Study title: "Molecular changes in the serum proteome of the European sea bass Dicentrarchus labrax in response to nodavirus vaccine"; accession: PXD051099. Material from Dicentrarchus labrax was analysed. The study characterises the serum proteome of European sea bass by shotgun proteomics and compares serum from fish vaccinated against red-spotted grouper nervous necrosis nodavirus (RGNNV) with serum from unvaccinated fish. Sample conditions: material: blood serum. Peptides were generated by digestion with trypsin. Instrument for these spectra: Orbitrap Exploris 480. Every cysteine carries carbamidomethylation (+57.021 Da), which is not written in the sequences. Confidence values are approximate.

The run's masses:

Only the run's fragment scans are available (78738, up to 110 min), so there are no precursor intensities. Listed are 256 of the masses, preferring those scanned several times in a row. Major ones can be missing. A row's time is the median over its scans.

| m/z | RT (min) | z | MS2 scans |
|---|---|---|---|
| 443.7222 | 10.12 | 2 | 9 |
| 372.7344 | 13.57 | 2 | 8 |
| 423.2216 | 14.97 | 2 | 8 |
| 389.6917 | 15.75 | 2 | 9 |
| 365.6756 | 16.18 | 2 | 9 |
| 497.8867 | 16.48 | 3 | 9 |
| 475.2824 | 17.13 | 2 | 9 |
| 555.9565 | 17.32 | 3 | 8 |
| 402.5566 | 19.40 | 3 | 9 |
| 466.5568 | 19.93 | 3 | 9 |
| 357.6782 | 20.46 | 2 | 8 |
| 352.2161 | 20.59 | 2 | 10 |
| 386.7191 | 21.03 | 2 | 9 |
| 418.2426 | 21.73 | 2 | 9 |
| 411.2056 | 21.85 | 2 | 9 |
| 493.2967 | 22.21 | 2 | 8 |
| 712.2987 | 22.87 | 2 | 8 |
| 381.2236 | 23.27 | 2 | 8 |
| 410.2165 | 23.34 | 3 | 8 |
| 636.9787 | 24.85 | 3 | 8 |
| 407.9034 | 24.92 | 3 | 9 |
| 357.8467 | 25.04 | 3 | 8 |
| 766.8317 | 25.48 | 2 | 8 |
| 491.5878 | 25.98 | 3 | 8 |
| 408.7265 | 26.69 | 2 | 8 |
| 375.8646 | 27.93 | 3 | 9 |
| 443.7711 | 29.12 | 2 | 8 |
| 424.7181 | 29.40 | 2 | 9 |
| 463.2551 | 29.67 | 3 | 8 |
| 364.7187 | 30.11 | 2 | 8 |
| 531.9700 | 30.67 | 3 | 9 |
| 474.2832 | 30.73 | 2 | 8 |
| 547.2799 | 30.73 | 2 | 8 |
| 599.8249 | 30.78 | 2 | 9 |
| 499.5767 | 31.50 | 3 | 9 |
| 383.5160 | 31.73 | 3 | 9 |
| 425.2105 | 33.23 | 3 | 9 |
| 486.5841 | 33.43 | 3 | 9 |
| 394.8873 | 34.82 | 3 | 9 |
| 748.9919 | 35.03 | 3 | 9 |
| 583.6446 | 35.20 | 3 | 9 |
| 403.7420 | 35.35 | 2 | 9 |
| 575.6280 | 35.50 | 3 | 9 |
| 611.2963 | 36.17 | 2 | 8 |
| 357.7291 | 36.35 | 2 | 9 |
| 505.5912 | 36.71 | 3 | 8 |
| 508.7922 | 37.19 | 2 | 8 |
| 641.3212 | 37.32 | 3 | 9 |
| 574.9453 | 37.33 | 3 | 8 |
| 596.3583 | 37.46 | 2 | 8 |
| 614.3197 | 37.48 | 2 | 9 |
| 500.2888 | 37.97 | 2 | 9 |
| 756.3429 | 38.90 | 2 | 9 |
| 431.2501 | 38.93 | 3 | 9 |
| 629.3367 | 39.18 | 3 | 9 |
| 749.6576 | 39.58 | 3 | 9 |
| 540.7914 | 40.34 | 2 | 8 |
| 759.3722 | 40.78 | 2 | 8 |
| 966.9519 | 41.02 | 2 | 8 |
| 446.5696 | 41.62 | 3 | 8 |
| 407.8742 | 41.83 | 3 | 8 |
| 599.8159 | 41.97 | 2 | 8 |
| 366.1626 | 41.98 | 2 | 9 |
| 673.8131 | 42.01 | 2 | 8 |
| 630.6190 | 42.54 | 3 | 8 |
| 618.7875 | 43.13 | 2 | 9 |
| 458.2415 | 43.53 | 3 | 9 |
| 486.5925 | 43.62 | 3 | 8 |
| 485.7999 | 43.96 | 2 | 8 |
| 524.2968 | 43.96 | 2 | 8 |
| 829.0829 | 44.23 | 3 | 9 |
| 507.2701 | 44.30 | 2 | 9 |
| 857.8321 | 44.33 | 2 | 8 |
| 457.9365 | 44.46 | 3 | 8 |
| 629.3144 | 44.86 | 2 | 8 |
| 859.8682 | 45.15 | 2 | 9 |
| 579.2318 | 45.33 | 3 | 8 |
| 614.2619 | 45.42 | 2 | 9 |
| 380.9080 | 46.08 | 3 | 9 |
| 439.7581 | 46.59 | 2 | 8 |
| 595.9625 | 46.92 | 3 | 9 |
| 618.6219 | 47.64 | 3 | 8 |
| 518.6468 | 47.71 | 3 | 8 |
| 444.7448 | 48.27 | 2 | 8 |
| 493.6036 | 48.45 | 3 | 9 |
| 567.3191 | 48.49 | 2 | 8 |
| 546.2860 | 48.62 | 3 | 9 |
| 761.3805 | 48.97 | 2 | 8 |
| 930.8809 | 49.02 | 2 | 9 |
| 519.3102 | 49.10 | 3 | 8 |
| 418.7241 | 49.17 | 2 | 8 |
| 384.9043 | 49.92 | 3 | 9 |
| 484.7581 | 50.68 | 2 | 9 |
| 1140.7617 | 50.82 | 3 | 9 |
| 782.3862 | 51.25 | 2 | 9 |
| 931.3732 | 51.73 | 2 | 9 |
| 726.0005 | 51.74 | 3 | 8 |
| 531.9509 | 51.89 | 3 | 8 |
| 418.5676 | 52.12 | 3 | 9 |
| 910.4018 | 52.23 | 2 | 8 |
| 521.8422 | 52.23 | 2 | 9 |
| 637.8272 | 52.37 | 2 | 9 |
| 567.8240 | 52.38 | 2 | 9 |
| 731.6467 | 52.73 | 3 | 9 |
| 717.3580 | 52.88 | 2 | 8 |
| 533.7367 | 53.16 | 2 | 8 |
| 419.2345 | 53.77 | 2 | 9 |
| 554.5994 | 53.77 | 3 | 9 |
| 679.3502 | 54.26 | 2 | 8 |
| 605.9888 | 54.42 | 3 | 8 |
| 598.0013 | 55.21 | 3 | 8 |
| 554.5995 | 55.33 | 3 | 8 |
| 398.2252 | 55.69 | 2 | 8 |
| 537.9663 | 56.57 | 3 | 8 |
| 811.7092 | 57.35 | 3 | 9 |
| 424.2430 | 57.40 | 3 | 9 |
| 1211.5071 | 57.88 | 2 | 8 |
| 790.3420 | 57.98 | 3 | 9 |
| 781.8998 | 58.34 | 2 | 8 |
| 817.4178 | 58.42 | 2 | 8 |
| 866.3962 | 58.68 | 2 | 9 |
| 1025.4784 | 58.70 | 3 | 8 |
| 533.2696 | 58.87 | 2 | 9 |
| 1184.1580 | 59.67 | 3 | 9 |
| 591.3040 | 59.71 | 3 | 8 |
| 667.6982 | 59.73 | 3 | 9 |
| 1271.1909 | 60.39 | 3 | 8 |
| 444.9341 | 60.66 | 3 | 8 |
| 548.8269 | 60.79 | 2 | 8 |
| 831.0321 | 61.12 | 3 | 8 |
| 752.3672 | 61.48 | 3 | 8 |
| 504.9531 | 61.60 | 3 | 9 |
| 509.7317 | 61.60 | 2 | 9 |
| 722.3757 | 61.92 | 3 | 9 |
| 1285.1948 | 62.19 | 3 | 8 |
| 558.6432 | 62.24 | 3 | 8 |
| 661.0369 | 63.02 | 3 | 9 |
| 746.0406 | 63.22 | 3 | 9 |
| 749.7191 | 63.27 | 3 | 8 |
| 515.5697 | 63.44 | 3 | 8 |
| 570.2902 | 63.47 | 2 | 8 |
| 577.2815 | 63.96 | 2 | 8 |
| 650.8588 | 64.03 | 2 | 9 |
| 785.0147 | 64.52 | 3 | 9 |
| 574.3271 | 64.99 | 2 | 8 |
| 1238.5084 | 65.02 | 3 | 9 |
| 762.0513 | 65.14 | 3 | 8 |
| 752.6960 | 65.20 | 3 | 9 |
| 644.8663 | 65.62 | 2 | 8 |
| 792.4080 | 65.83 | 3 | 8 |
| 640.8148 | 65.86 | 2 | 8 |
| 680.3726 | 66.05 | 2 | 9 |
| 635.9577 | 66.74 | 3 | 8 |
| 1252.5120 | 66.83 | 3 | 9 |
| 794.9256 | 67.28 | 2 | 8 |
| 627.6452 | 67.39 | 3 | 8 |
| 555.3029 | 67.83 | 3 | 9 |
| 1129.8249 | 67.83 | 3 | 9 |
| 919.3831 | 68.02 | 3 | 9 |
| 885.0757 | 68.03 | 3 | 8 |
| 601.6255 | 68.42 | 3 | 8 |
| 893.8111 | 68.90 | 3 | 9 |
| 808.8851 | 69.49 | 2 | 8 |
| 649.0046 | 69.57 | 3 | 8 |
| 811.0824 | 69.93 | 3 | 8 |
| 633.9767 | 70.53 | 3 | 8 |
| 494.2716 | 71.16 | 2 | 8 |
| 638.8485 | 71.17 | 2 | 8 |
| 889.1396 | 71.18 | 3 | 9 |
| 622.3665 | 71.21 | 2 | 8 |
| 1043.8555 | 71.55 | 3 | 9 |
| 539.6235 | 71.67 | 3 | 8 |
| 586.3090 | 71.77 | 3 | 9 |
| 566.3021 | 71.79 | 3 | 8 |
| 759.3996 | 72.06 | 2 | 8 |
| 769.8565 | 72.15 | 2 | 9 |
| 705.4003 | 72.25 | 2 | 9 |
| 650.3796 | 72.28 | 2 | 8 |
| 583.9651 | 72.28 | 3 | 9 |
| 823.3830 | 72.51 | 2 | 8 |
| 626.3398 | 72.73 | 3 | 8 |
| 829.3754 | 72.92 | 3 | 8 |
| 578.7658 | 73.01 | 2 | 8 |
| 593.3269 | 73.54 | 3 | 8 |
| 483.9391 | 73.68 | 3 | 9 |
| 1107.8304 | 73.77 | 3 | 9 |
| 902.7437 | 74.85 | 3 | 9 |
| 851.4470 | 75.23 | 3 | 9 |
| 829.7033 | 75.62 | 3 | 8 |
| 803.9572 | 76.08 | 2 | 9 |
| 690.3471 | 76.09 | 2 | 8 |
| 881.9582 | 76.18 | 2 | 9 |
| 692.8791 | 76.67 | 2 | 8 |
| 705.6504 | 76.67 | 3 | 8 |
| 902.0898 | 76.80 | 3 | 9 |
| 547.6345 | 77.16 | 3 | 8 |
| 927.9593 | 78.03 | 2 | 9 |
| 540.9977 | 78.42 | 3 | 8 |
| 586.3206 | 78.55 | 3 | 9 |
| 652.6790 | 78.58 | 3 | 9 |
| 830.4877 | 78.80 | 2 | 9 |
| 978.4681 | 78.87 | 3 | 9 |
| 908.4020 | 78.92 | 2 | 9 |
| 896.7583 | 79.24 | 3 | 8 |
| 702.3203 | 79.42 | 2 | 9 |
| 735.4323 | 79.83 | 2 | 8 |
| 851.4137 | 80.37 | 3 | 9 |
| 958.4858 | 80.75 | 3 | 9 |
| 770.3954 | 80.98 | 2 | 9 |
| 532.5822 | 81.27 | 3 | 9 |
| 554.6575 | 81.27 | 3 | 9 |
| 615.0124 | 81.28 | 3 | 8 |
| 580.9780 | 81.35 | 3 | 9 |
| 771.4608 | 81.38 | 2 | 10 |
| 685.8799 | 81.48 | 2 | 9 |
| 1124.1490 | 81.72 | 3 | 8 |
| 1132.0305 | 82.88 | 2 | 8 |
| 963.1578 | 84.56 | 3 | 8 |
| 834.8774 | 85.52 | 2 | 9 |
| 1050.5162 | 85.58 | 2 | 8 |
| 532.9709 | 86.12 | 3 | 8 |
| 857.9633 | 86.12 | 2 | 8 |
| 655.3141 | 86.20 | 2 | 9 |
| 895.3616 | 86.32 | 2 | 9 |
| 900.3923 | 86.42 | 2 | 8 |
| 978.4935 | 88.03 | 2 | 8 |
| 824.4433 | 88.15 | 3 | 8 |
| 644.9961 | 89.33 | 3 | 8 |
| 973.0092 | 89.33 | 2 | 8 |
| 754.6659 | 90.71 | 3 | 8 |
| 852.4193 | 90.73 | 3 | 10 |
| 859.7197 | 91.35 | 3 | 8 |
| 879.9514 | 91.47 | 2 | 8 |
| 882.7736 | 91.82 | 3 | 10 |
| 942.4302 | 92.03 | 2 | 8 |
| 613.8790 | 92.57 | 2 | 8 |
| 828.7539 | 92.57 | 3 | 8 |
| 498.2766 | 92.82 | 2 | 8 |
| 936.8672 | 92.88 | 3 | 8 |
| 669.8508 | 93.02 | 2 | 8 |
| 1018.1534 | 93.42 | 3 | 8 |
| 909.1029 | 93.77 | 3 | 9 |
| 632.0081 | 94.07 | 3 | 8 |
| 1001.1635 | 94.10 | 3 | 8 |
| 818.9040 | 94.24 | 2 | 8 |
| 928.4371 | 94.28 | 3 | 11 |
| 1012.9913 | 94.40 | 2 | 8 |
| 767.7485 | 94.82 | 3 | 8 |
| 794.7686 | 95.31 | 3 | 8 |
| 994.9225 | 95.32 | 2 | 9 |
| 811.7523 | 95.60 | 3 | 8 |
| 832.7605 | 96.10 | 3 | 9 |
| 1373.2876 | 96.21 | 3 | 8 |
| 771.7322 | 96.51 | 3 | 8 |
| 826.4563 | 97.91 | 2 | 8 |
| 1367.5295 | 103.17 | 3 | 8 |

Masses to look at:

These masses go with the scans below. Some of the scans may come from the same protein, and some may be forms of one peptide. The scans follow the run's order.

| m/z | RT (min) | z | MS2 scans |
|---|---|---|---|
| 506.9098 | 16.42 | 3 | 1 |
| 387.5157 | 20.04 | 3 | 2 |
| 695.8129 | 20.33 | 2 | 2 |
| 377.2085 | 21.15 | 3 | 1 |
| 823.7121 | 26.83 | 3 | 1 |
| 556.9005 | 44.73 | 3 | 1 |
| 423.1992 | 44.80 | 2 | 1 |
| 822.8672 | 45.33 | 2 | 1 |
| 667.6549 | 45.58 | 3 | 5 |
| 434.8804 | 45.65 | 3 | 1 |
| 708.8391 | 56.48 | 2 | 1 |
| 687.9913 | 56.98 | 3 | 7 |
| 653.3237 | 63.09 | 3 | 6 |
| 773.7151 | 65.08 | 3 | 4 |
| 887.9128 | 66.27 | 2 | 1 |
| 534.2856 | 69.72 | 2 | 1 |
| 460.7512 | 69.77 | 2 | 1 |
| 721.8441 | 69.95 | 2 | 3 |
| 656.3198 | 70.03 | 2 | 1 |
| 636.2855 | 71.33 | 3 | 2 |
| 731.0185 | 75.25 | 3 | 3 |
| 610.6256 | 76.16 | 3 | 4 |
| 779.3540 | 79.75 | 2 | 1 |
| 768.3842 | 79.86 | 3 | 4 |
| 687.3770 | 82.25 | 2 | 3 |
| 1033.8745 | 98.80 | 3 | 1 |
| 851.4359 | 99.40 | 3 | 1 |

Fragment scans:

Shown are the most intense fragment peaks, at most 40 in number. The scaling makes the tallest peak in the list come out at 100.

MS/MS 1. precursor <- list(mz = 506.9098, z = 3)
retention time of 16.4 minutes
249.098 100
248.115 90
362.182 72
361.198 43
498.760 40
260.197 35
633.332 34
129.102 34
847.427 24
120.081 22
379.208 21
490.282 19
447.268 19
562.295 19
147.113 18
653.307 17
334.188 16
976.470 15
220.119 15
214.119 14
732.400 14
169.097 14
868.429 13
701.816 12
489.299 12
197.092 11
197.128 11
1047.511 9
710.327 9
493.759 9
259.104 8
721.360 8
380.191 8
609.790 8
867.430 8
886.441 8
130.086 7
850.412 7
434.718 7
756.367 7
Top hit: VNSGNAEDVADSGRK
Certainty: near certain, 99%
Could also be: -
Protein: Cystatin LXN-type domain-containing protein (lxn, A0A8C4DFK9)
Assignments: {"y1-H2O": 129.10, "y1-NH3": 130.09, "y1": 147.11, "b2-NH3": 197.09, "b2": 214.12, "int(NSG)": 259.10, "y4": 447.27, "y5": 562.30, "y12^2": 609.79, "y6": 633.33, "y13^2": 653.31, "y14-NH3^2": 701.82, "y14^2": 710.33, "y7": 732.40, "y8": 847.43, "y9": 976.47, "y10": 1047.51}

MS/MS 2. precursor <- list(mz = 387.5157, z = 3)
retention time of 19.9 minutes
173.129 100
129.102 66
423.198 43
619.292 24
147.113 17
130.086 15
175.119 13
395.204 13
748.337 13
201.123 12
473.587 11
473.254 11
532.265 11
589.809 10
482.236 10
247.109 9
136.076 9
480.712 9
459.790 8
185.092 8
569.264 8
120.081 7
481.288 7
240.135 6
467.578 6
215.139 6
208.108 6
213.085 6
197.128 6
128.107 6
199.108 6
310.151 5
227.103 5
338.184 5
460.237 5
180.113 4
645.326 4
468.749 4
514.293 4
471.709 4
Top hit: SIDPESHGYR
Certainty: near certain, 99%
Could also be: -
Protein: Fibrinogen C-terminal domain-containing protein (LOC127374614, A0A8C4DSV2)
Assignments: {"immonium Y": 136.08, "a2": 173.13, "y1": 175.12, "int(DP-CO)": 185.09, "int(PE-CO)": 199.11, "b2": 201.12, "int(DP)": 213.09, "int(PE)": 227.10, "y5^2": 310.15, "y2": 338.18, "y3": 395.20, "y7^2": 423.20, "y8-H2O^2": 471.71, "y8^2": 480.71, "y4": 532.27, "y5": 619.29, "y6": 748.34}

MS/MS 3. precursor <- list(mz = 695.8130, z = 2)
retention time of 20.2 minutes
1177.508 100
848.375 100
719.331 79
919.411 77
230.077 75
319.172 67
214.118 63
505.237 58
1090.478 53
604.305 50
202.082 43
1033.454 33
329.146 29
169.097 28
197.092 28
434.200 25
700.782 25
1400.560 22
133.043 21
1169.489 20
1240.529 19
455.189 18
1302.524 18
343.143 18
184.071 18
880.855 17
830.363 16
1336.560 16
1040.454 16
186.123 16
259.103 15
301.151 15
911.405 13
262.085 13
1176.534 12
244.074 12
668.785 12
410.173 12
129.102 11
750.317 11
Relative to scan 1, the neutral mass is about 128.10 Da lighter. Recurring here: that scan's b2. Moved by the same mass: scan 1's y4 to 319.17 (y3 here), y5 to 434.20 (y4 here), y6 to 505.24 (y5 here), y7 to 604.31 (y6 here), y8 to 719.33 (y7 here).
Top hit: VNSGNAEDVADSGR
Certainty: near certain, 99%
Could also be: -
Protein: Cystatin LXN-type domain-containing protein (lxn, A0A8C4DFK9)
Assignments: {"int(NS-H2O)": 184.07, "a2": 186.12, "b2-NH3": 197.09, "int(NS)": 202.08, "b2": 214.12, "int(NSG)": 259.10, "b3": 301.15, "y3": 319.17, "y4": 434.20, "b5-NH3": 455.19, "y5": 505.24, "y6": 604.31, "y7": 719.33, "y8-H2O": 830.36, "y8": 848.38, "y9": 919.41, "y10": 1033.45, "y11": 1090.48, "y12": 1177.51}

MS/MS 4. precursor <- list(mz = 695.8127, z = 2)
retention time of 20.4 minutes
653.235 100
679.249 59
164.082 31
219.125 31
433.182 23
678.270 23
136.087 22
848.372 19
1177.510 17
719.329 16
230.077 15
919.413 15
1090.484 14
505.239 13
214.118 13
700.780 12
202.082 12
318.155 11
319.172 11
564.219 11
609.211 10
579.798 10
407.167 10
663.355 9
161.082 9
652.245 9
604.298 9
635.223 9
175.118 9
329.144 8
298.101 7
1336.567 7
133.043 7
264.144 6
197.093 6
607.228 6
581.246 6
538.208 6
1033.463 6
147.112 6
The same precursor as scan 3 and at about the same time. Shared peaks include that scan's y5, y6, y7, y8, y9, y10, y11 and y12.
Top hit: VNSGNAEDVADSGR
Certainty: near certain, 99%
Could also be: -
Protein: Cystatin LXN-type domain-containing protein (lxn, A0A8C4DFK9)
Assignments: {"y1": 175.12, "b2-NH3": 197.09, "b2": 214.12, "y3": 319.17, "y5": 505.24, "y6": 604.30, "y7": 719.33, "y8": 848.37, "y9": 919.41, "y10": 1033.46, "y11": 1090.48, "y12": 1177.51}

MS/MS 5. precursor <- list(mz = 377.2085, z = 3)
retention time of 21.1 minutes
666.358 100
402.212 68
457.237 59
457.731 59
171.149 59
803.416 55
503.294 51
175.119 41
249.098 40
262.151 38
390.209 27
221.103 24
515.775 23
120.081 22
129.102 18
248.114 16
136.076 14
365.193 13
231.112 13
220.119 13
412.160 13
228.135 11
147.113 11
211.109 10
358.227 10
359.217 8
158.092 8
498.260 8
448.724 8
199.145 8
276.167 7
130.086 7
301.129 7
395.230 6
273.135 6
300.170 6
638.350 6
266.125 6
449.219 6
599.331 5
Top hit: VVQHYLNTR
Certainty: near certain, 99%
Could also be: -
Protein: Cystatin LXN-type domain-containing protein (lxn, A0A8C4DFK9)
Assignments: {"immonium Y": 136.08, "y1-NH3": 158.09, "a2": 171.15, "y1": 175.12, "b2": 199.15, "int(VQ)": 228.14, "int(QH)": 266.13, "int(HY-CO)": 273.14, "y2": 276.17, "int(HY)": 301.13, "int(VQH)": 365.19, "y3": 390.21, "y6^2": 402.21, "y7-H2O^2": 457.24, "y7-NH3^2": 457.73, "y4": 503.29, "y8^2": 515.78, "y5": 666.36, "y6": 803.42}

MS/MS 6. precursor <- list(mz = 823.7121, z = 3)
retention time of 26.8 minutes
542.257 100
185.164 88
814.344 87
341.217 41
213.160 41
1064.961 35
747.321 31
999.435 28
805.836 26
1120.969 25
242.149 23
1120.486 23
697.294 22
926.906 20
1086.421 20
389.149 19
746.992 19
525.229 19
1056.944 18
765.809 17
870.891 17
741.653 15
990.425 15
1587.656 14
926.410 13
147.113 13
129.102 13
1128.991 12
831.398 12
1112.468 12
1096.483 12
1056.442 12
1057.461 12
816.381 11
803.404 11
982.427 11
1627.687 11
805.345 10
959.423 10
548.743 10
Top hit: VLQMEQLPHCHHCEKPPNTN
Certainty: near certain, 99%
Could also be: -
Protein: Cystatin LXN-type domain-containing protein (lxn, A0A8C4DFK9)
Assignments: {"a2": 185.16, "b2": 213.16, "int(LQ)": 242.15, "b3": 341.22, "int(QME)": 389.15, "y5-NH3": 525.23, "y5": 542.26, "y9^2": 548.74, "y11^2": 697.29, "y12^2": 765.81, "y13-H2O^2": 805.35, "y13-NH3^2": 805.84, "y13^2": 814.34, "y14^2": 870.89, "y15-NH3^2": 926.41, "y15-NH3^2+i": 926.91, "y8": 959.42, "y16-H2O^2": 990.43, "y16^2": 999.44, "y17-NH3^2": 1056.44, "y17-NH3^2+i": 1056.94, "y17^2": 1064.96, "y9": 1096.48, "y18-NH3^2": 1120.49, "y18^2": 1128.99, "y13": 1627.69}

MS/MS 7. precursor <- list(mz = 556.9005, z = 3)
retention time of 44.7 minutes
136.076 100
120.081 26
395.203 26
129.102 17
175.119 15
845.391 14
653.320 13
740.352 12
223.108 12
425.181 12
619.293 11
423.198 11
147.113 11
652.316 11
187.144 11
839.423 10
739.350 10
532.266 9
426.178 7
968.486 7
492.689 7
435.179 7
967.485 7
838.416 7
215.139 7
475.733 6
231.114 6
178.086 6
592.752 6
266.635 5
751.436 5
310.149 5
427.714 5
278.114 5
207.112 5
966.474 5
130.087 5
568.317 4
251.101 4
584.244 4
Against scan 2, this peptide measures about 508.15 Da heavier. Recurring here: that scan's y1, y3, y4, y5, y5^2 and y7^2.
Top hit: YSSFSIDPESHGYR with an aluminium ion in place of three protons (+23.958 Da) (unlocalised)
Certainty: very likely, 90%
Could also be: -
Protein: Fibrinogen C-terminal domain-containing protein (LOC127374614, A0A8C4DSV2)
Assignments: {"immonium F": 120.08, "immonium Y": 136.08, "y1": 175.12, "a2": 223.11, "b2": 251.10, "y4^2": 266.64, "y5^2": 310.15, "y3": 395.20, "y7^2": 423.20, "y8^2": 492.69, "y4": 532.27, "y10-NH3^2": 584.24, "y10^2": 592.75, "y5": 619.29, "y7": 845.39}

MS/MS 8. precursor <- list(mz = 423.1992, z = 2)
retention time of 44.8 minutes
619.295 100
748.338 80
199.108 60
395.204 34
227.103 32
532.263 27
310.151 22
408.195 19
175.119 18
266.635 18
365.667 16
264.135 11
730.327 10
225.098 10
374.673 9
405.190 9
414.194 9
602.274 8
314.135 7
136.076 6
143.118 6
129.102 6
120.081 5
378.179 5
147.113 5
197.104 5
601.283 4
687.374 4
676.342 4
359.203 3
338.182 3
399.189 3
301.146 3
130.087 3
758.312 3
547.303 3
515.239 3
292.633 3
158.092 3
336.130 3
Relative to scan 2, this peptide measures about 315.14 Da lighter. The peaks in common include that scan's y1, y2, y3, y4, y5, y5^2 and y6.
Top hit: PESHGYR
Certainty: near certain, 99%
Could also be: -
Protein: Fibrinogen C-terminal domain-containing protein (LOC127374614, A0A8C4DSV2)
Assignments: {"immonium Y": 136.08, "y1-NH3": 158.09, "y1": 175.12, "int(SH-CO)": 197.10, "a2": 199.11, "int(SH)": 225.10, "b2": 227.10, "y4^2": 266.64, "y5-H2O^2": 301.15, "y5^2": 310.15, "b3": 314.14, "y2": 338.18, "y6-H2O^2": 365.67, "y6^2": 374.67, "y3-NH3": 378.18, "y3": 395.20, "p-H2O^2": 414.19, "y4-NH3": 515.24, "y4": 532.26, "y5-H2O": 601.28, "y5-NH3": 602.27, "y5": 619.30, "y6-H2O": 730.33, "y6": 748.34}

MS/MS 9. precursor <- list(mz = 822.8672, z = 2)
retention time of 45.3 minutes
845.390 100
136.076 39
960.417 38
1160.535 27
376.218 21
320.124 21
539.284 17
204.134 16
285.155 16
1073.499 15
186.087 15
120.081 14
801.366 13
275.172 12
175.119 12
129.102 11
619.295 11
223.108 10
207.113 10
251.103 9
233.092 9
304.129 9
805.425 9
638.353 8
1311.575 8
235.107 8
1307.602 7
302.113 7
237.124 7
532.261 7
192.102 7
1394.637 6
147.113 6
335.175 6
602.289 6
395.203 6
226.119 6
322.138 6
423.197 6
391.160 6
Relative to scan 7, this peptide measures about 23.96 Da lighter. The peaks in common include scan 7's b2, y1, y3, y4, y5, y7 and y7^2.
Top hit: YSSFSIDPESHGYR
Certainty: near certain, 99%
Could also be: -
Protein: Fibrinogen C-terminal domain-containing protein (LOC127374614, A0A8C4DSV2)
Assignments: {"immonium F": 120.08, "immonium Y": 136.08, "y1": 175.12, "int(SF-CO)": 207.11, "a2": 223.11, "b2-H2O": 233.09, "int(SF)": 235.11, "b2": 251.10, "int(SSF-H2O)": 304.13, "b3-H2O": 320.12, "int(SSF)": 322.14, "y3": 395.20, "y7^2": 423.20, "y4": 532.26, "y5": 619.30, "y7": 845.39, "y8": 960.42, "y9": 1073.50, "y10": 1160.54, "y11": 1307.60, "y12": 1394.64}

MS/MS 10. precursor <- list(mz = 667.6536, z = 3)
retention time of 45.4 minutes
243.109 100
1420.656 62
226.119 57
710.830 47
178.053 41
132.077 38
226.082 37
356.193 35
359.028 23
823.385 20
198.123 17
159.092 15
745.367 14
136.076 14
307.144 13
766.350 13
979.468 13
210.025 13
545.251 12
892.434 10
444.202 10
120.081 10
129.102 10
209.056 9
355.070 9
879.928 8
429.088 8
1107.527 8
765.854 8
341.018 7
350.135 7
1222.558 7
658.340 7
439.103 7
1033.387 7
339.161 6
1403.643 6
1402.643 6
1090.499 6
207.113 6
Top hit: NQLPQPTDQSFSLTHCK
Certainty: likely, 75%
Could also be: -
Assignments: {"immonium F": 120.08, "y1-H2O": 129.10, "int(PQ-CO)": 198.12, "b2-NH3": 226.08, "int(PQ)": 226.12, "b2": 243.11, "y2": 307.14, "b3": 356.19, "y3": 444.20, "y4": 545.25, "y5": 658.34, "y12^2": 710.83, "y6": 745.37, "y13-H2O^2": 765.85, "y13-NH3^2": 766.35, "y14^2": 823.39, "y15^2": 879.93, "y7": 892.43, "y8": 979.47, "y9-NH3": 1090.50, "y9": 1107.53, "y10": 1222.56, "y12-H2O": 1402.64, "y12-H2O+i": 1403.64, "y12": 1420.66}

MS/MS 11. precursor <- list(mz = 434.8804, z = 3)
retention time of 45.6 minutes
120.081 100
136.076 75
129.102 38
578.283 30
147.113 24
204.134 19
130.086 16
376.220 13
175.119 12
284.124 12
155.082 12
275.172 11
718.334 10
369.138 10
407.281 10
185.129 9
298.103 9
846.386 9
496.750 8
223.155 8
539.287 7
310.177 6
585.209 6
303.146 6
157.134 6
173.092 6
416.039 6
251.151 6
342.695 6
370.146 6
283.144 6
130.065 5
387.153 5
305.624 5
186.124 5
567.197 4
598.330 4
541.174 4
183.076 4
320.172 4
Top hit: FYRPWDQYK
Certainty: near certain, 99%
Could also be: -
Protein: Fibrinogen C-terminal domain-containing protein (LOC127374614, A0A8C4DSV2)
Assignments: {"immonium F": 120.08, "y1-H2O": 129.10, "y1-NH3": 130.09, "immonium Y": 136.08, "y1": 147.11, "a2": 283.14, "y2": 310.18, "int(YR)": 320.17, "y7^2": 496.75, "y8^2": 578.28}

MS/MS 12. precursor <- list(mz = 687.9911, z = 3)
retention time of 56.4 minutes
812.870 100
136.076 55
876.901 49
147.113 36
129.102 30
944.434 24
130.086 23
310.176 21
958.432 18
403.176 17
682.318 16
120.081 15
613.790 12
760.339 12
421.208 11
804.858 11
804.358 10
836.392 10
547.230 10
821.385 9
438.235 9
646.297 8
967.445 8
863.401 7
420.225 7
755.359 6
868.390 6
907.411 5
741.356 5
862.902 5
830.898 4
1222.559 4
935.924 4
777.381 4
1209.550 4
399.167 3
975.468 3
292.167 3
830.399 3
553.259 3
Top hit: RMDGSVNFYRPWDQYK
Certainty: near certain, 99%
Could also be: -
Protein: Fibrinogen C-terminal domain-containing protein (LOC127374614, A0A8C4DSV2)
Assignments: {"immonium F": 120.08, "y1-H2O": 129.10, "y1-NH3": 130.09, "immonium Y": 136.08, "y1": 147.11, "y2-H2O": 292.17, "y2": 310.18, "int(PWD)": 399.17, "b3": 403.18, "y3-H2O": 420.23, "y3-NH3": 421.21, "y3": 438.24, "b5": 547.23, "y4": 553.26, "b10^2": 613.79, "b6": 646.30, "p-NH3^3": 682.32, "b12^2": 755.36, "b7": 760.34, "b13-NH3^2": 804.36, "b13-NH3^2+i": 804.86, "b13^2": 812.87, "y13^2": 830.40, "y13^2+i": 830.90, "y6": 836.39, "b14-NH3^2": 868.39, "b14^2": 876.90, "b8": 907.41, "y15-H2O^2": 944.43, "b15^2": 958.43, "y7-NH3": 975.47, "b10-NH3": 1209.55}

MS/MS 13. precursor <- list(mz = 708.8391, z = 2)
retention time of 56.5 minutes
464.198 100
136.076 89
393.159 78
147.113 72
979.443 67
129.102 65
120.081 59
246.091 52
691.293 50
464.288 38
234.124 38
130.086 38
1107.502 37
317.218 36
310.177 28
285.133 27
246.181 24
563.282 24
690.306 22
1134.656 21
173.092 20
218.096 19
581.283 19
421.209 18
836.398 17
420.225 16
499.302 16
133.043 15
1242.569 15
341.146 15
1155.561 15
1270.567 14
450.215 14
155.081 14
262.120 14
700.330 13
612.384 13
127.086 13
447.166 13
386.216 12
Relative to scan 12, this peptide measures about 645.29 Da lighter. Shared peaks include that scan's y1, y2 and y6. Moved by the same mass: that scan's b8 to 262.12 (b2 here).
Top hit: NFYRPWDQYK
Certainty: near certain, 99%
Could also be: -
Protein: Fibrinogen C-terminal domain-containing protein (LOC127374614, A0A8C4DSV2)
Assignments: {"immonium F": 120.08, "y1-H2O": 129.10, "y1-NH3": 130.09, "immonium Y": 136.08, "y1": 147.11, "a2": 234.12, "b2": 262.12, "y2": 310.18, "y3-H2O": 420.23, "y3-NH3": 421.21, "b4": 581.28, "p-NH3^2": 700.33, "y6": 836.40, "b7": 979.44, "b8": 1107.50, "y8": 1155.56, "a9": 1242.57, "b9": 1270.57}

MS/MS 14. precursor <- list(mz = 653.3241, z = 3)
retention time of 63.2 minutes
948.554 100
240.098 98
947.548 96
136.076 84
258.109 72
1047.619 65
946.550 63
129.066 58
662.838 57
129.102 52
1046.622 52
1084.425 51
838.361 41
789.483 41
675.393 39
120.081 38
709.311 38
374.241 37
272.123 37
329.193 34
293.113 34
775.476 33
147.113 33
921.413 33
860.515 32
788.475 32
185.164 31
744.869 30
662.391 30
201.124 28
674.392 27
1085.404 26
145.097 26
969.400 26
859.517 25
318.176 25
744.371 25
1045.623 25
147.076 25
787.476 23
Top hit: KKYELLVDMEDFEGNK
Certainty: near certain, 99%
Could also be: -
Protein: Fibrinogen C-terminal domain-containing protein (LOC127374614, A0A8C4DSV2)
Assignments: {"immonium F": 120.08, "b2^2": 129.10, "immonium Y": 136.08, "y1": 147.11, "y3": 318.18, "b5": 662.39, "y6": 709.31, "b6": 775.48, "y7": 838.36, "y8": 969.40, "y9": 1084.43}

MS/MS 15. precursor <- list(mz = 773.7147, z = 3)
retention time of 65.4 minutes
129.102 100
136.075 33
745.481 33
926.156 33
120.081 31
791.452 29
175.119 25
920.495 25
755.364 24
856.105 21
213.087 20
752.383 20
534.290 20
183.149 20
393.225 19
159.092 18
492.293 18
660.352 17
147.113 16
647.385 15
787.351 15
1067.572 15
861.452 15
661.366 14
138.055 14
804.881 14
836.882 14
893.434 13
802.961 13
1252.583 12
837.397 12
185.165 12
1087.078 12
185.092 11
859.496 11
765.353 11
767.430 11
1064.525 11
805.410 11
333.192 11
Top hit: KYELLVDM(ox)EDFEGNKVFAR
Certainty: near certain, 99%
Could also be: -
Protein: Fibrinogen C-terminal domain-containing protein (LOC127374614, A0A8C4DSV2)
Assignments: {"immonium F": 120.08, "immonium Y": 136.08, "y1": 175.12, "y3": 393.23, "y4": 492.29, "b4": 534.29, "b5": 647.39, "p-CH4SO^3": 752.38, "y13^2": 787.35, "y7": 791.45, "y14-CH4SO^2": 804.88, "y14^2": 836.88, "y15^2": 893.43, "y8": 920.50, "y9": 1067.57, "b10": 1252.58}

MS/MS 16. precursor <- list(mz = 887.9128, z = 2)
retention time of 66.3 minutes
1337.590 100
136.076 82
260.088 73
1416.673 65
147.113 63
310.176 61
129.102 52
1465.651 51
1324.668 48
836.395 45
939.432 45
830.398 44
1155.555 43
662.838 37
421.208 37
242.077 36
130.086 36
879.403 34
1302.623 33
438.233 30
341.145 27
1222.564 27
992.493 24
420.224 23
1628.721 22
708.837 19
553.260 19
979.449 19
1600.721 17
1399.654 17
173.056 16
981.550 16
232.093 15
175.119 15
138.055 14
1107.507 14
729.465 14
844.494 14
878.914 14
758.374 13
Against scan 12, this peptide measures about 287.14 Da lighter. Recurring here: that scan's y1, y2, y3, y4, y6 and y13^2. Moved by the same mass: that scan's b5 to 260.09 (b3 here).
Top hit: DGSVNFYRPWDQYK
Certainty: near certain, 99%
Could also be: -
Protein: Fibrinogen C-terminal domain-containing protein (LOC127374614, A0A8C4DSV2)
Assignments: {"y1-H2O": 129.10, "y1-NH3": 130.09, "immonium Y": 136.08, "y1": 147.11, "b2": 173.06, "a3": 232.09, "b3-H2O": 242.08, "b3": 260.09, "y2": 310.18, "b4-H2O": 341.15, "y3-H2O": 420.22, "y3-NH3": 421.21, "y3": 438.23, "y4": 553.26, "y10^2": 708.84, "y11^2": 758.37, "y13^2": 830.40, "y6": 836.40, "p-H2O^2": 878.91, "p-NH3^2": 879.40, "b8": 939.43, "y7": 992.49, "y8": 1155.56, "b10": 1222.56, "y9": 1302.62, "b11": 1337.59, "y10-NH3": 1399.65, "y10": 1416.67, "b12": 1465.65, "a13": 1600.72, "b13": 1628.72}

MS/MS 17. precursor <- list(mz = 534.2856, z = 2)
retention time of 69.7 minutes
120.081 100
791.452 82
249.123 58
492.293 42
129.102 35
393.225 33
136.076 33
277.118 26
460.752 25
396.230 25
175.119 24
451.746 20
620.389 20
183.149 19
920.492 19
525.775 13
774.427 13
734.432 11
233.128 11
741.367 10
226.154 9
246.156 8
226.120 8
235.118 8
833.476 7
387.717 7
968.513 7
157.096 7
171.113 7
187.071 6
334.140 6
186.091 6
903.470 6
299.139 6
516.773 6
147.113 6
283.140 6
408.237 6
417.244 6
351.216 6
Relative to scan 15, the neutral mass is about 1251.57 Da lighter. The peaks in common include that scan's y1, y3, y4, y7 and y8.
Top hit: FEGNKVFAR
Certainty: near certain, 99%
Could also be: -
Protein: Fibrinogen C-terminal domain-containing protein (LOC127374614, A0A8C4DSV2)
Assignments: {"immonium F": 120.08, "y1": 175.12, "int(EG)": 187.07, "y2": 246.16, "a2": 249.12, "b2": 277.12, "b3": 334.14, "y7-NH3^2": 387.72, "y3": 393.23, "y7^2": 396.23, "y8-H2O^2": 451.75, "y8^2": 460.75, "y4": 492.29, "p-NH3^2": 525.78, "y5": 620.39, "y6": 734.43, "y7-NH3": 774.43, "y7": 791.45, "y8-NH3": 903.47, "y8": 920.49}

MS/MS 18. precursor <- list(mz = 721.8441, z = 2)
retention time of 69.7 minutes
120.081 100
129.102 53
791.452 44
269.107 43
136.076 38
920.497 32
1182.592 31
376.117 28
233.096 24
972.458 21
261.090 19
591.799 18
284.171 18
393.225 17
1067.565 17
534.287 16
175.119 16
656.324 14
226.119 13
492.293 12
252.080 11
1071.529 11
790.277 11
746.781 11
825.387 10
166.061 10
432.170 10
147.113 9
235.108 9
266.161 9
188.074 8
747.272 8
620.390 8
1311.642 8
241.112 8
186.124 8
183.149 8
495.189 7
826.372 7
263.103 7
Relative to scan 17, this peptide measures about 375.12 Da heavier. Shared peaks include scan 17's y1, y3, y4, y5, y7 and y8.
Top hit: MEDFEGNKVFAR
Certainty: very likely, 90%
Could also be: -
Protein: Fibrinogen C-terminal domain-containing protein (LOC127374614, A0A8C4DSV2)
Assignments: {"immonium F": 120.08, "y1": 175.12, "a2": 233.10, "int(DF-CO)": 235.11, "b2": 261.09, "int(DF)": 263.10, "b3": 376.12, "y3": 393.23, "y4": 492.29, "y9^2": 534.29, "y10^2": 591.80, "y5": 620.39, "y11^2": 656.32, "y7": 791.45, "y8": 920.50, "y9": 1067.57, "y10": 1182.59, "y11": 1311.64}

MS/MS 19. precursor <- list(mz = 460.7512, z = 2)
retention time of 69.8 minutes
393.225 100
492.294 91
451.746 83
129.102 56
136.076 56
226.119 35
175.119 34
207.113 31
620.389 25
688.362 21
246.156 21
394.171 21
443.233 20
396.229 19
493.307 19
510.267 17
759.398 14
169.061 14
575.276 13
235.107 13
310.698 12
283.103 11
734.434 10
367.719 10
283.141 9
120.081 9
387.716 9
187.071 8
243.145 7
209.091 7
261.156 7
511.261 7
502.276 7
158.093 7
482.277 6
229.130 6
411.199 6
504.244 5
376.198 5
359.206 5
Against scan 17, the neutral mass is about 147.07 Da lighter. The peaks in common include that scan's y1, y2, y3, y4, y5, y6 and y7^2. Moved by the same mass: scan 17's b3 to 187.07 (b2 here).
Top hit: EGNKVFAR
Certainty: near certain, 99%
Could also be: -
Protein: Fibrinogen C-terminal domain-containing protein (LOC127374614, A0A8C4DSV2)
Assignments: {"immonium F": 120.08, "y1-NH3": 158.09, "b2-H2O": 169.06, "y1": 175.12, "b2": 187.07, "y2-NH3": 229.13, "int(NK)": 243.15, "y2": 246.16, "b3-H2O": 283.10, "y5^2": 310.70, "y6-NH3^2": 359.21, "y6^2": 367.72, "y3-NH3": 376.20, "y7-NH3^2": 387.72, "y3": 393.23, "y7^2": 396.23, "b4-H2O": 411.20, "p-H2O^2": 451.75, "y4": 492.29, "b5-H2O": 510.27, "y5": 620.39, "y6": 734.43}

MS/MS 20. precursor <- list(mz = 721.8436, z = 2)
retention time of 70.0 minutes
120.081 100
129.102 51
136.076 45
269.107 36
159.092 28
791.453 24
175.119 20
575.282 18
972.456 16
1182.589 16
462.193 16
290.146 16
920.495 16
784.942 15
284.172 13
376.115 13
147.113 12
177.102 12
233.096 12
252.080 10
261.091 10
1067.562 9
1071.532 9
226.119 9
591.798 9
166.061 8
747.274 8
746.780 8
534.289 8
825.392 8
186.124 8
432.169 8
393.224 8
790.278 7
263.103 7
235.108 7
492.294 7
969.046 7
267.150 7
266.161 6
The same precursor as scan 18 and at about the same time. The peaks in common include that scan's y3, y4, y7, y8, y9, y9^2, y10 and y10^2.
Top hit: MEDFEGNKVFAR
Certainty: near certain, 99%
Could also be: -
Protein: Fibrinogen C-terminal domain-containing protein (LOC127374614, A0A8C4DSV2)
Assignments: {"immonium F": 120.08, "y1": 175.12, "a2": 233.10, "b2": 261.09, "b3": 376.12, "y3": 393.22, "y4": 492.29, "y9^2": 534.29, "y10^2": 591.80, "y7": 791.45, "y8": 920.50, "y9": 1067.56, "y10": 1182.59}

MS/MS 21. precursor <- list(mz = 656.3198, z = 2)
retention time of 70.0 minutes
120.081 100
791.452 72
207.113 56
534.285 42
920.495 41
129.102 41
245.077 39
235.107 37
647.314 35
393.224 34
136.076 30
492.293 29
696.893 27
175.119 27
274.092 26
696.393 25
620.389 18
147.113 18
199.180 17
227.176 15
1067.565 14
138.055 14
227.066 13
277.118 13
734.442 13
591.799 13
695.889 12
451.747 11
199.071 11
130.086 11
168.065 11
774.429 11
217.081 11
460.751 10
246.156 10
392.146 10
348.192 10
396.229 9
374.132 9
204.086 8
Compared with scan 20, the neutral mass is about 131.05 Da lighter. Recurring here: scan 20's y1, y3, y4, y7, y8, y9, y9^2 and y10^2.
Top hit: EDFEGNKVFAR
Certainty: near certain, 99%
Could also be: -
Protein: Fibrinogen C-terminal domain-containing protein (LOC127374614, A0A8C4DSV2)
Assignments: {"immonium F": 120.08, "y1": 175.12, "a2": 217.08, "b2-H2O": 227.07, "b2": 245.08, "y2": 246.16, "int(FE)": 277.12, "b3-H2O": 374.13, "b3": 392.15, "y3": 393.22, "y7^2": 396.23, "y8-H2O^2": 451.75, "y8^2": 460.75, "y4": 492.29, "y9^2": 534.29, "y10^2": 591.80, "y5": 620.39, "p-H2O^2": 647.31, "y7-NH3": 774.43, "y7": 791.45, "y8": 920.50, "y9": 1067.57}

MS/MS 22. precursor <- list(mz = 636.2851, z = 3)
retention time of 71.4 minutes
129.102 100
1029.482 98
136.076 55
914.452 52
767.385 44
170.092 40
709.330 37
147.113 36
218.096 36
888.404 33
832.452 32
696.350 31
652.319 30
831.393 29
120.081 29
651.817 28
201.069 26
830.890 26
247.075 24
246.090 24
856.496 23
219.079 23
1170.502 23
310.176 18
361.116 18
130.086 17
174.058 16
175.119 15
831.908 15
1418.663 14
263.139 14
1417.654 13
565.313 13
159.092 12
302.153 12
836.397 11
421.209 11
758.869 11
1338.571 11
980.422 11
Against scan 16, this peptide measures about 132.02 Da heavier. Recurring here: scan 16's y1, y2 and y6.
Top hit: MDGSVN(deam)FYRPWDQYK
Certainty: near certain, 98%
Could also be: -
Protein: Fibrinogen C-terminal domain-containing protein (LOC127374614, A0A8C4DSV2)
Assignments: {"immonium F": 120.08, "y1-H2O": 129.10, "y1-NH3": 130.09, "immonium Y": 136.08, "y1": 147.11, "immonium W": 159.09, "a2": 219.08, "b2": 247.08, "y2": 310.18, "y3-NH3": 421.21, "y9^2": 651.82, "y9^2+i": 652.32, "y10^2": 709.33, "y11^2": 758.87, "y13^2": 830.89, "y13^2+i": 831.39, "y6": 836.40, "y14^2": 888.40, "y10": 1417.65, "y10+i": 1418.66}

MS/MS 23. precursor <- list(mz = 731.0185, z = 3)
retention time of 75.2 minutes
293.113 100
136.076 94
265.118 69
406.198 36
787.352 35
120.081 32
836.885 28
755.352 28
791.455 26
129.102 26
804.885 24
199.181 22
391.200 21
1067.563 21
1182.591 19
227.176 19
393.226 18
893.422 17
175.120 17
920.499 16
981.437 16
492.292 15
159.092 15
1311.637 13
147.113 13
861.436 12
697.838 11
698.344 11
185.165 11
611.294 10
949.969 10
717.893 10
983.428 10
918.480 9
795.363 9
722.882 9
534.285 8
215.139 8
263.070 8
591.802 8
Relative to scan 15, the neutral mass is about 128.09 Da lighter. Shared peaks include scan 15's y3, y4, y7, y8, y9, y13^2, y14^2 and y15^2. Moved by the same mass: scan 15's b4 to 406.20 (b3 here).
Top hit: YELLVDM(ox)EDFEGNKVFAR
Certainty: near certain, 99%
Could also be: -
Protein: Fibrinogen C-terminal domain-containing protein (LOC127374614, A0A8C4DSV2)
Assignments: {"immonium F": 120.08, "immonium Y": 136.08, "y1": 175.12, "int(LL-CO)": 199.18, "int(LL)": 227.18, "int(DM(ox))": 263.07, "a2": 265.12, "b2": 293.11, "y3": 393.23, "b3": 406.20, "y4": 492.29, "y9^2": 534.29, "y10^2": 591.80, "y13-CH4SO^2": 755.35, "y13^2": 787.35, "y7": 791.46, "y14-CH4SO^2": 804.89, "y14^2": 836.89, "y15^2": 893.42, "y8": 920.50, "y16^2": 949.97, "y9": 1067.56, "y10": 1182.59, "y11": 1311.64}

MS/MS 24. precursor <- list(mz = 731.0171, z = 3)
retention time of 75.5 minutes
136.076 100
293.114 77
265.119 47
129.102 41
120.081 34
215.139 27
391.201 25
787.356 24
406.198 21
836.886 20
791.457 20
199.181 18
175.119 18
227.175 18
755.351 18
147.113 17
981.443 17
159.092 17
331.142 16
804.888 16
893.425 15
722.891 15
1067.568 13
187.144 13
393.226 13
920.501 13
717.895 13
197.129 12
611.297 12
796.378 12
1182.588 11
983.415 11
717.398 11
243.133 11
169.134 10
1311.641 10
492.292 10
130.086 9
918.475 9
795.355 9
The same precursor as scan 23 and at about the same time. Shared peaks include scan 23's y7, y8, y9, y10, y11, y13^2, y14^2 and y15^2.
Top hit: YELLVDM(ox)EDFEGNKVFAR
Certainty: near certain, 99%
Could also be: -
Protein: Fibrinogen C-terminal domain-containing protein (LOC127374614, A0A8C4DSV2)
Assignments: {"immonium F": 120.08, "immonium Y": 136.08, "y1": 175.12, "int(LL-CO)": 199.18, "int(EL-CO)": 215.14, "int(LL)": 227.18, "int(EL)": 243.13, "a2": 265.12, "b2": 293.11, "y3": 393.23, "b3": 406.20, "y4": 492.29, "y6-NH3": 717.40, "y13-CH4SO^2": 755.35, "y13^2": 787.36, "y7": 791.46, "y14-CH4SO^2": 804.89, "y14^2": 836.89, "y15^2": 893.43, "y8": 920.50, "y9": 1067.57, "y10": 1182.59, "y11": 1311.64}

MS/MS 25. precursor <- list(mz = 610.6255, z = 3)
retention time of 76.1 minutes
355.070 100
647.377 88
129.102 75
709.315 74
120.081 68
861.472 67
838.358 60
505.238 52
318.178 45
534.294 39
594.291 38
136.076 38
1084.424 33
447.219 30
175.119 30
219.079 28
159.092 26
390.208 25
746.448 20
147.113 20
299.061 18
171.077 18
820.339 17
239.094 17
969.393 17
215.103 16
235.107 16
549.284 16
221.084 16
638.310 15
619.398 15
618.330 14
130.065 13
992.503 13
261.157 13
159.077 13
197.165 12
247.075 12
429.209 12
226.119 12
Compared with scan 14, the neutral mass is about 128.10 Da lighter. Recurring here: that scan's y1, y3, y6, y7, y8 and y9. Moved by the same mass: that scan's b5 to 534.29 (b4 here), b6 to 647.38 (b5 here).
Top hit: KYELLVDMEDFEGNK
Certainty: near certain, 99%
Could also be: -
Protein: Fibrinogen C-terminal domain-containing protein (LOC127374614, A0A8C4DSV2)
Assignments: {"immonium F": 120.08, "y1-H2O": 129.10, "immonium Y": 136.08, "y1": 147.11, "int(VD)": 215.10, "int(DM-CO)": 219.08, "int(DM)": 247.08, "y2": 261.16, "y3": 318.18, "y4-H2O": 429.21, "y4": 447.22, "b4": 534.29, "y5": 594.29, "b5": 647.38, "y6": 709.32, "b6": 746.45, "y7-H2O": 820.34, "y7": 838.36, "b7": 861.47, "y8": 969.39, "b8": 992.50, "y9": 1084.42}

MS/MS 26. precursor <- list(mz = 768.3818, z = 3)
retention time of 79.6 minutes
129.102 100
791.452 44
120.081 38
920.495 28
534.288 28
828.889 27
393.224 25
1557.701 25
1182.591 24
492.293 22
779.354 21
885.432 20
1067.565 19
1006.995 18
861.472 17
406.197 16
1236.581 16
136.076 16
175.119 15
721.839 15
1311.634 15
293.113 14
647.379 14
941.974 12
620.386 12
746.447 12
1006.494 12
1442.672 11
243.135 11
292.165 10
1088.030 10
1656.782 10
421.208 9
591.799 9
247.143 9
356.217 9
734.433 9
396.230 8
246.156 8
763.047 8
Compared with scan 15, this peptide measures about 16.00 Da lighter. The peaks in common include scan 15's b4, b5, y1, y3, y4, y7, y8 and y9. Shifted by that mass, divided by the ion's charge: that scan's b10 to 1236.58, y13^2 to 779.35, y14^2 to 828.89, y15^2 to 885.43.
Top hit: KYELLVDMEDFEGNKVFAR
Certainty: near certain, 99%
Could also be: -
Protein: Fibrinogen C-terminal domain-containing protein (LOC127374614, A0A8C4DSV2)
Assignments: {"immonium F": 120.08, "immonium Y": 136.08, "y1": 175.12, "int(EL)": 243.14, "y2": 246.16, "int(VF)": 247.14, "b2": 292.17, "int(YE)": 293.11, "int(ELL)": 356.22, "y3": 393.22, "y7^2": 396.23, "int(YEL)": 406.20, "b3": 421.21, "y4": 492.29, "b4": 534.29, "y10^2": 591.80, "y5": 620.39, "b5": 647.38, "y12^2": 721.84, "y6": 734.43, "b6": 746.45, "y13^2": 779.35, "y7": 791.45, "y14^2": 828.89, "b7": 861.47, "y15^2": 885.43, "y8": 920.50, "y16^2": 941.97, "y17^2": 1006.49, "y17^2+i": 1007.00, "y9": 1067.57, "y18^2": 1088.03, "y10": 1182.59, "b10": 1236.58, "y11": 1311.63, "y12": 1442.67, "y13": 1557.70, "y14": 1656.78}

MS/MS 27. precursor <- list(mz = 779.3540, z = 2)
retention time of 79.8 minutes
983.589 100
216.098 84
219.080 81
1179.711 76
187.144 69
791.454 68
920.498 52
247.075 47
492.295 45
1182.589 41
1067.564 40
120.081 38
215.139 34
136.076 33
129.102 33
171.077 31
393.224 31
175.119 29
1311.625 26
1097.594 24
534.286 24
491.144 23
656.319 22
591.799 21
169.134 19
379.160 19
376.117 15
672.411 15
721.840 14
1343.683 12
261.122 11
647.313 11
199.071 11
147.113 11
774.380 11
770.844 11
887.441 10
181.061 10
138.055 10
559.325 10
Against scan 18, this peptide measures about 115.02 Da heavier. Shared peaks include scan 18's y7, y8, y9, y9^2, y10, y10^2, y11 and y11^2. Shifted by that mass: that scan's b2 to 376.12 (b3 here), b3 to 491.14 (b4 here).
Top hit: DMEDFEGNKVFAR
Certainty: near certain, 99%
Could also be: -
Protein: Fibrinogen C-terminal domain-containing protein (LOC127374614, A0A8C4DSV2)
Assignments: {"immonium F": 120.08, "y1": 175.12, "a2": 219.08, "b2": 247.08, "b3": 376.12, "y3": 393.22, "b4": 491.14, "y4": 492.30, "y9^2": 534.29, "y10^2": 591.80, "y11-H2O^2": 647.31, "y11^2": 656.32, "y12^2": 721.84, "p-NH3^2": 770.84, "y7": 791.45, "y8": 920.50, "y9": 1067.56, "y10": 1182.59, "y11": 1311.63}

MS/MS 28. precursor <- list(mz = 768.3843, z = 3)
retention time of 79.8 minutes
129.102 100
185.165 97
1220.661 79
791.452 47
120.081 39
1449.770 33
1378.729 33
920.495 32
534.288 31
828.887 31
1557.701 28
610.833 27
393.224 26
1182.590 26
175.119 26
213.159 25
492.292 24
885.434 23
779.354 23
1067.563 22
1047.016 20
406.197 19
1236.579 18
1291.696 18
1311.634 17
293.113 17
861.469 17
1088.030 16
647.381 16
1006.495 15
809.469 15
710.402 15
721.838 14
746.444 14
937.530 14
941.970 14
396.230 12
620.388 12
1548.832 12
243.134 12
The same precursor as scan 26 and at about the same time. Recurring here: that scan's y12^2, y13, y13^2, y14^2, y15^2, y16^2, y17^2 and y18^2.
Top hit: KYELLVDMEDFEGNKVFAR
Certainty: near certain, 99%
Could also be: -
Protein: Fibrinogen C-terminal domain-containing protein (LOC127374614, A0A8C4DSV2)
Assignments: {"immonium F": 120.08, "y1": 175.12, "int(LV-CO)": 185.17, "int(LV)": 213.16, "int(EL)": 243.13, "int(YE)": 293.11, "y3": 393.22, "y7^2": 396.23, "int(YEL)": 406.20, "y4": 492.29, "b4": 534.29, "y5": 620.39, "b5": 647.38, "y12^2": 721.84, "b6": 746.44, "y13^2": 779.35, "y7": 791.45, "y14^2": 828.89, "b7": 861.47, "y15^2": 885.43, "y8": 920.50, "y16^2": 941.97, "y17^2": 1006.50, "y9": 1067.56, "y18^2": 1088.03, "y10": 1182.59, "b10": 1236.58, "y11": 1311.63, "y13": 1557.70}

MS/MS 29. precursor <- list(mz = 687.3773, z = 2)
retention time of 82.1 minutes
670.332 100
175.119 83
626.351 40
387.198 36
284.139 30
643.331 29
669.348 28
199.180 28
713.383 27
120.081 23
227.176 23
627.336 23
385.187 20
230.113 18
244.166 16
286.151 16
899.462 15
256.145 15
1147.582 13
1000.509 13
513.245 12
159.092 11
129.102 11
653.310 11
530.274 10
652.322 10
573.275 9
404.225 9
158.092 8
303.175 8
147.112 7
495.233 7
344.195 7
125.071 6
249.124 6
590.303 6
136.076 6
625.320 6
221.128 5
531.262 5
Top hit: LLFTWSPPEGVK
Certainty: near certain, 99%
Could also be: -
Protein: Cystatin LXN-type domain-containing protein (lxn, A0A8C4DFK9)
Assignments: {"immonium F": 120.08, "y1-H2O": 129.10, "y1": 147.11, "immonium W": 159.09, "a2": 199.18, "b2": 227.18, "y6": 626.35, "y7": 713.38, "y8": 899.46, "y9": 1000.51, "y10": 1147.58}

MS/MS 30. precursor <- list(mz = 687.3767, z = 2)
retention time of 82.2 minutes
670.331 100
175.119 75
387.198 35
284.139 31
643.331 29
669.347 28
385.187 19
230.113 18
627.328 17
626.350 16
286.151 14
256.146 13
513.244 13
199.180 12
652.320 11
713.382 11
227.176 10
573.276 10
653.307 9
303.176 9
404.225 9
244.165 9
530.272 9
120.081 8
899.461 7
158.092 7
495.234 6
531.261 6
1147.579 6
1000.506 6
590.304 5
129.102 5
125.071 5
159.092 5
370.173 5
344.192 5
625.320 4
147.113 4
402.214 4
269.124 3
The same precursor as scan 29 and at about the same time. The peaks in common include that scan's b2, y1, y6, y7, y8, y9 and y10.
Top hit: LLFTWSPPEGVK
Certainty: very likely, 90%
Could also be: -
Protein: Cystatin LXN-type domain-containing protein (lxn, A0A8C4DFK9)
Assignments: {"immonium F": 120.08, "y1-H2O": 129.10, "y1": 147.11, "immonium W": 159.09, "a2": 199.18, "b2": 227.18, "y6": 626.35, "y7": 713.38, "y8": 899.46, "y9": 1000.51, "y10": 1147.58}

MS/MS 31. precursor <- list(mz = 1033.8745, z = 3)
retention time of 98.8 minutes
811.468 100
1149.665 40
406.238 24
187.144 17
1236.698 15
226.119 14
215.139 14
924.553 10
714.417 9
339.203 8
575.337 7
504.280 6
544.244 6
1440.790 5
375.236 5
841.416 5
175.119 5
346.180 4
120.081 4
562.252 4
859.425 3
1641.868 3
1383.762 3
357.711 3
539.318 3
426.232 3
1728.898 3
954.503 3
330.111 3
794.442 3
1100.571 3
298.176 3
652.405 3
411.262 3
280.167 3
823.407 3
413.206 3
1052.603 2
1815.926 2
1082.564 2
Top hit: TIMSEPTVIGAIASSGGSGFSPQLPPIETVR
Certainty: near certain, 99%
Could also be: -
Protein: Alpha-2-macroglobulin (A0A8P4KQB8)
Assignments: {"immonium F": 120.08, "y1": 175.12, "a2": 187.14, "b2": 215.14, "int(PQ)": 226.12, "int(PTV-H2O)": 280.17, "int(PTV)": 298.18, "int(PQL)": 339.20, "b3": 346.18, "y6^2": 357.71, "y3": 375.24, "y7^2": 406.24, "int(PTVI)": 411.26, "int(SPQL)": 426.23, "y4": 504.28, "int(PTVIGA)": 539.32, "b5-H2O": 544.24, "b5": 562.25, "y10^2": 575.34, "y6": 714.42, "y7-NH3": 794.44, "y7": 811.47, "b8-H2O": 841.42, "b8": 859.43, "y8": 924.55, "b9-H2O": 954.50, "y9": 1052.60, "b11-H2O": 1082.56, "b11": 1100.57, "y10": 1149.67, "y11": 1236.70, "y12": 1383.76, "y13": 1440.79, "y16": 1641.87, "y17": 1728.90, "y18": 1815.93}

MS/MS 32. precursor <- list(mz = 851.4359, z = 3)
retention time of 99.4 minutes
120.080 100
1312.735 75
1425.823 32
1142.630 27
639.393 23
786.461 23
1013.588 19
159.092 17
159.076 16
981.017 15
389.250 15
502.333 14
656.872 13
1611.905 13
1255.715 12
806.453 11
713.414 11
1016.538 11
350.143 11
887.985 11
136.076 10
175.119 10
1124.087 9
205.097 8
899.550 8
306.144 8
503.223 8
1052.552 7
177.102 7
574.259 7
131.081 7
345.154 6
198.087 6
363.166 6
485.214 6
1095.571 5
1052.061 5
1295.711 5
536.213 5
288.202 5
Top hit: TGFGSAAGEYWLGLENLFHLTLR
Certainty: near certain, 99%
Could also be: -
Protein: Fibrinogen C-terminal domain-containing protein (LOC127374614, A0A8C4DSV2)
Assignments: {"immonium F": 120.08, "a2": 131.08, "immonium Y": 136.08, "b2": 159.08, "immonium W": 159.09, "y1": 175.12, "int(GF-CO)": 177.10, "int(GF)": 205.10, "y2": 288.20, "b3": 306.14, "b4-H2O": 345.15, "b4": 363.17, "y3": 389.25, "y4": 502.33, "b6-H2O": 503.22, "int(GEYW)": 536.21, "b7-H2O": 574.26, "y5": 639.39, "y11^2": 656.87, "y12^2": 713.41, "y6": 786.46, "y13^2": 806.45, "y14^2": 887.99, "y7": 899.55, "y16^2": 981.02, "y8": 1013.59, "y17^2": 1016.54, "y18^2": 1052.06, "y19^2": 1095.57, "y20^2": 1124.09, "y9": 1142.63, "y10": 1255.72, "y11-NH3": 1295.71, "y11": 1312.74, "y12": 1425.82, "y13": 1611.91}

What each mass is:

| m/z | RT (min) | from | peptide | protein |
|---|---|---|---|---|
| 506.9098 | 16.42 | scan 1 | VNSGNAEDVADSGRK | lxn |
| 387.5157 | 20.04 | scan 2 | SIDPESHGYR | Fibrinogen C-terminal domain-containing protein (A0A8C4DSV2) |
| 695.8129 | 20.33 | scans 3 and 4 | VNSGNAEDVADSGR | lxn |
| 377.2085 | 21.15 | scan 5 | VVQHYLNTR | lxn |
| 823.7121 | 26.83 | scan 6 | VLQMEQLPHCHHCEKPPNTN | lxn |
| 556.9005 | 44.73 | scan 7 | YSSFSIDPESHGYR with an aluminium ion in place of three protons (+23.958 Da) (unlocalised) | Fibrinogen C-terminal domain-containing protein (A0A8C4DSV2) |
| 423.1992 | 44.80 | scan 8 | PESHGYR | Fibrinogen C-terminal domain-containing protein (A0A8C4DSV2) |
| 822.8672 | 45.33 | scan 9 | YSSFSIDPESHGYR | Fibrinogen C-terminal domain-containing protein (A0A8C4DSV2) |
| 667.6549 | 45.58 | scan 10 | NQLPQPTDQSFSLTHCK (uncertain) | - |
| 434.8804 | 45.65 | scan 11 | FYRPWDQYK | Fibrinogen C-terminal domain-containing protein (A0A8C4DSV2) |
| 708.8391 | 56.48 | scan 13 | NFYRPWDQYK | Fibrinogen C-terminal domain-containing protein (A0A8C4DSV2) |
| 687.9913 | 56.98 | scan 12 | RMDGSVNFYRPWDQYK | Fibrinogen C-terminal domain-containing protein (A0A8C4DSV2) |
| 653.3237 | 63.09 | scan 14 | KKYELLVDMEDFEGNK | Fibrinogen C-terminal domain-containing protein (A0A8C4DSV2) |
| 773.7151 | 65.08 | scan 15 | KYELLVDM(ox)EDFEGNKVFAR | Fibrinogen C-terminal domain-containing protein (A0A8C4DSV2) |
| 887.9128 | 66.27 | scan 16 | DGSVNFYRPWDQYK | Fibrinogen C-terminal domain-containing protein (A0A8C4DSV2) |
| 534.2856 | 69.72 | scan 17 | FEGNKVFAR | Fibrinogen C-terminal domain-containing protein (A0A8C4DSV2) |
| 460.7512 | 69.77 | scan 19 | EGNKVFAR | Fibrinogen C-terminal domain-containing protein (A0A8C4DSV2) |
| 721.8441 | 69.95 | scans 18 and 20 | MEDFEGNKVFAR | Fibrinogen C-terminal domain-containing protein (A0A8C4DSV2) |
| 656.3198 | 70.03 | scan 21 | EDFEGNKVFAR | Fibrinogen C-terminal domain-containing protein (A0A8C4DSV2) |
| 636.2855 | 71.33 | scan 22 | MDGSVN(deam)FYRPWDQYK | Fibrinogen C-terminal domain-containing protein (A0A8C4DSV2) |
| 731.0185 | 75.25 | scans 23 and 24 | YELLVDM(ox)EDFEGNKVFAR | Fibrinogen C-terminal domain-containing protein (A0A8C4DSV2) |
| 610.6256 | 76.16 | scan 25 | KYELLVDMEDFEGNK | Fibrinogen C-terminal domain-containing protein (A0A8C4DSV2) |
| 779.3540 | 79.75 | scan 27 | DMEDFEGNKVFAR | Fibrinogen C-terminal domain-containing protein (A0A8C4DSV2) |
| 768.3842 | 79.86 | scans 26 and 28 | KYELLVDMEDFEGNKVFAR | Fibrinogen C-terminal domain-containing protein (A0A8C4DSV2) |
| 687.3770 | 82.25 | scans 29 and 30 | LLFTWSPPEGVK | lxn |
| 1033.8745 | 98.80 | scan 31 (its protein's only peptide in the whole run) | TIMSEPTVIGAIASSGGSGFSPQLPPIETVR | Alpha-2-macroglobulin (A0A8P4KQB8) (rests on one peptide) |
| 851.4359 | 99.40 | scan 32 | TGFGSAAGEYWLGLENLFHLTLR | Fibrinogen C-terminal domain-containing protein (A0A8C4DSV2) |

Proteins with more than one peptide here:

- Scans 1, 3, 4, 5, 6, 29 and 30: 5 peptides of Cystatin LXN-type domain-containing protein (lxn, A0A8C4DFK9). These scans cover residues 83-91, 104-118 and 264-295 of its 295 residues.
- Scans 2, 7, 8, 9, 11, 12, 13, 14, 15, 16, 17, 18, 19, 20, 21, 22, 23, 24, 25, 26, 27, 28 and 32: 18 peptides of Fibrinogen C-terminal domain-containing protein (LOC127374614, A0A8C4DSV2). These scans cover residues 100-172 of its 267 residues.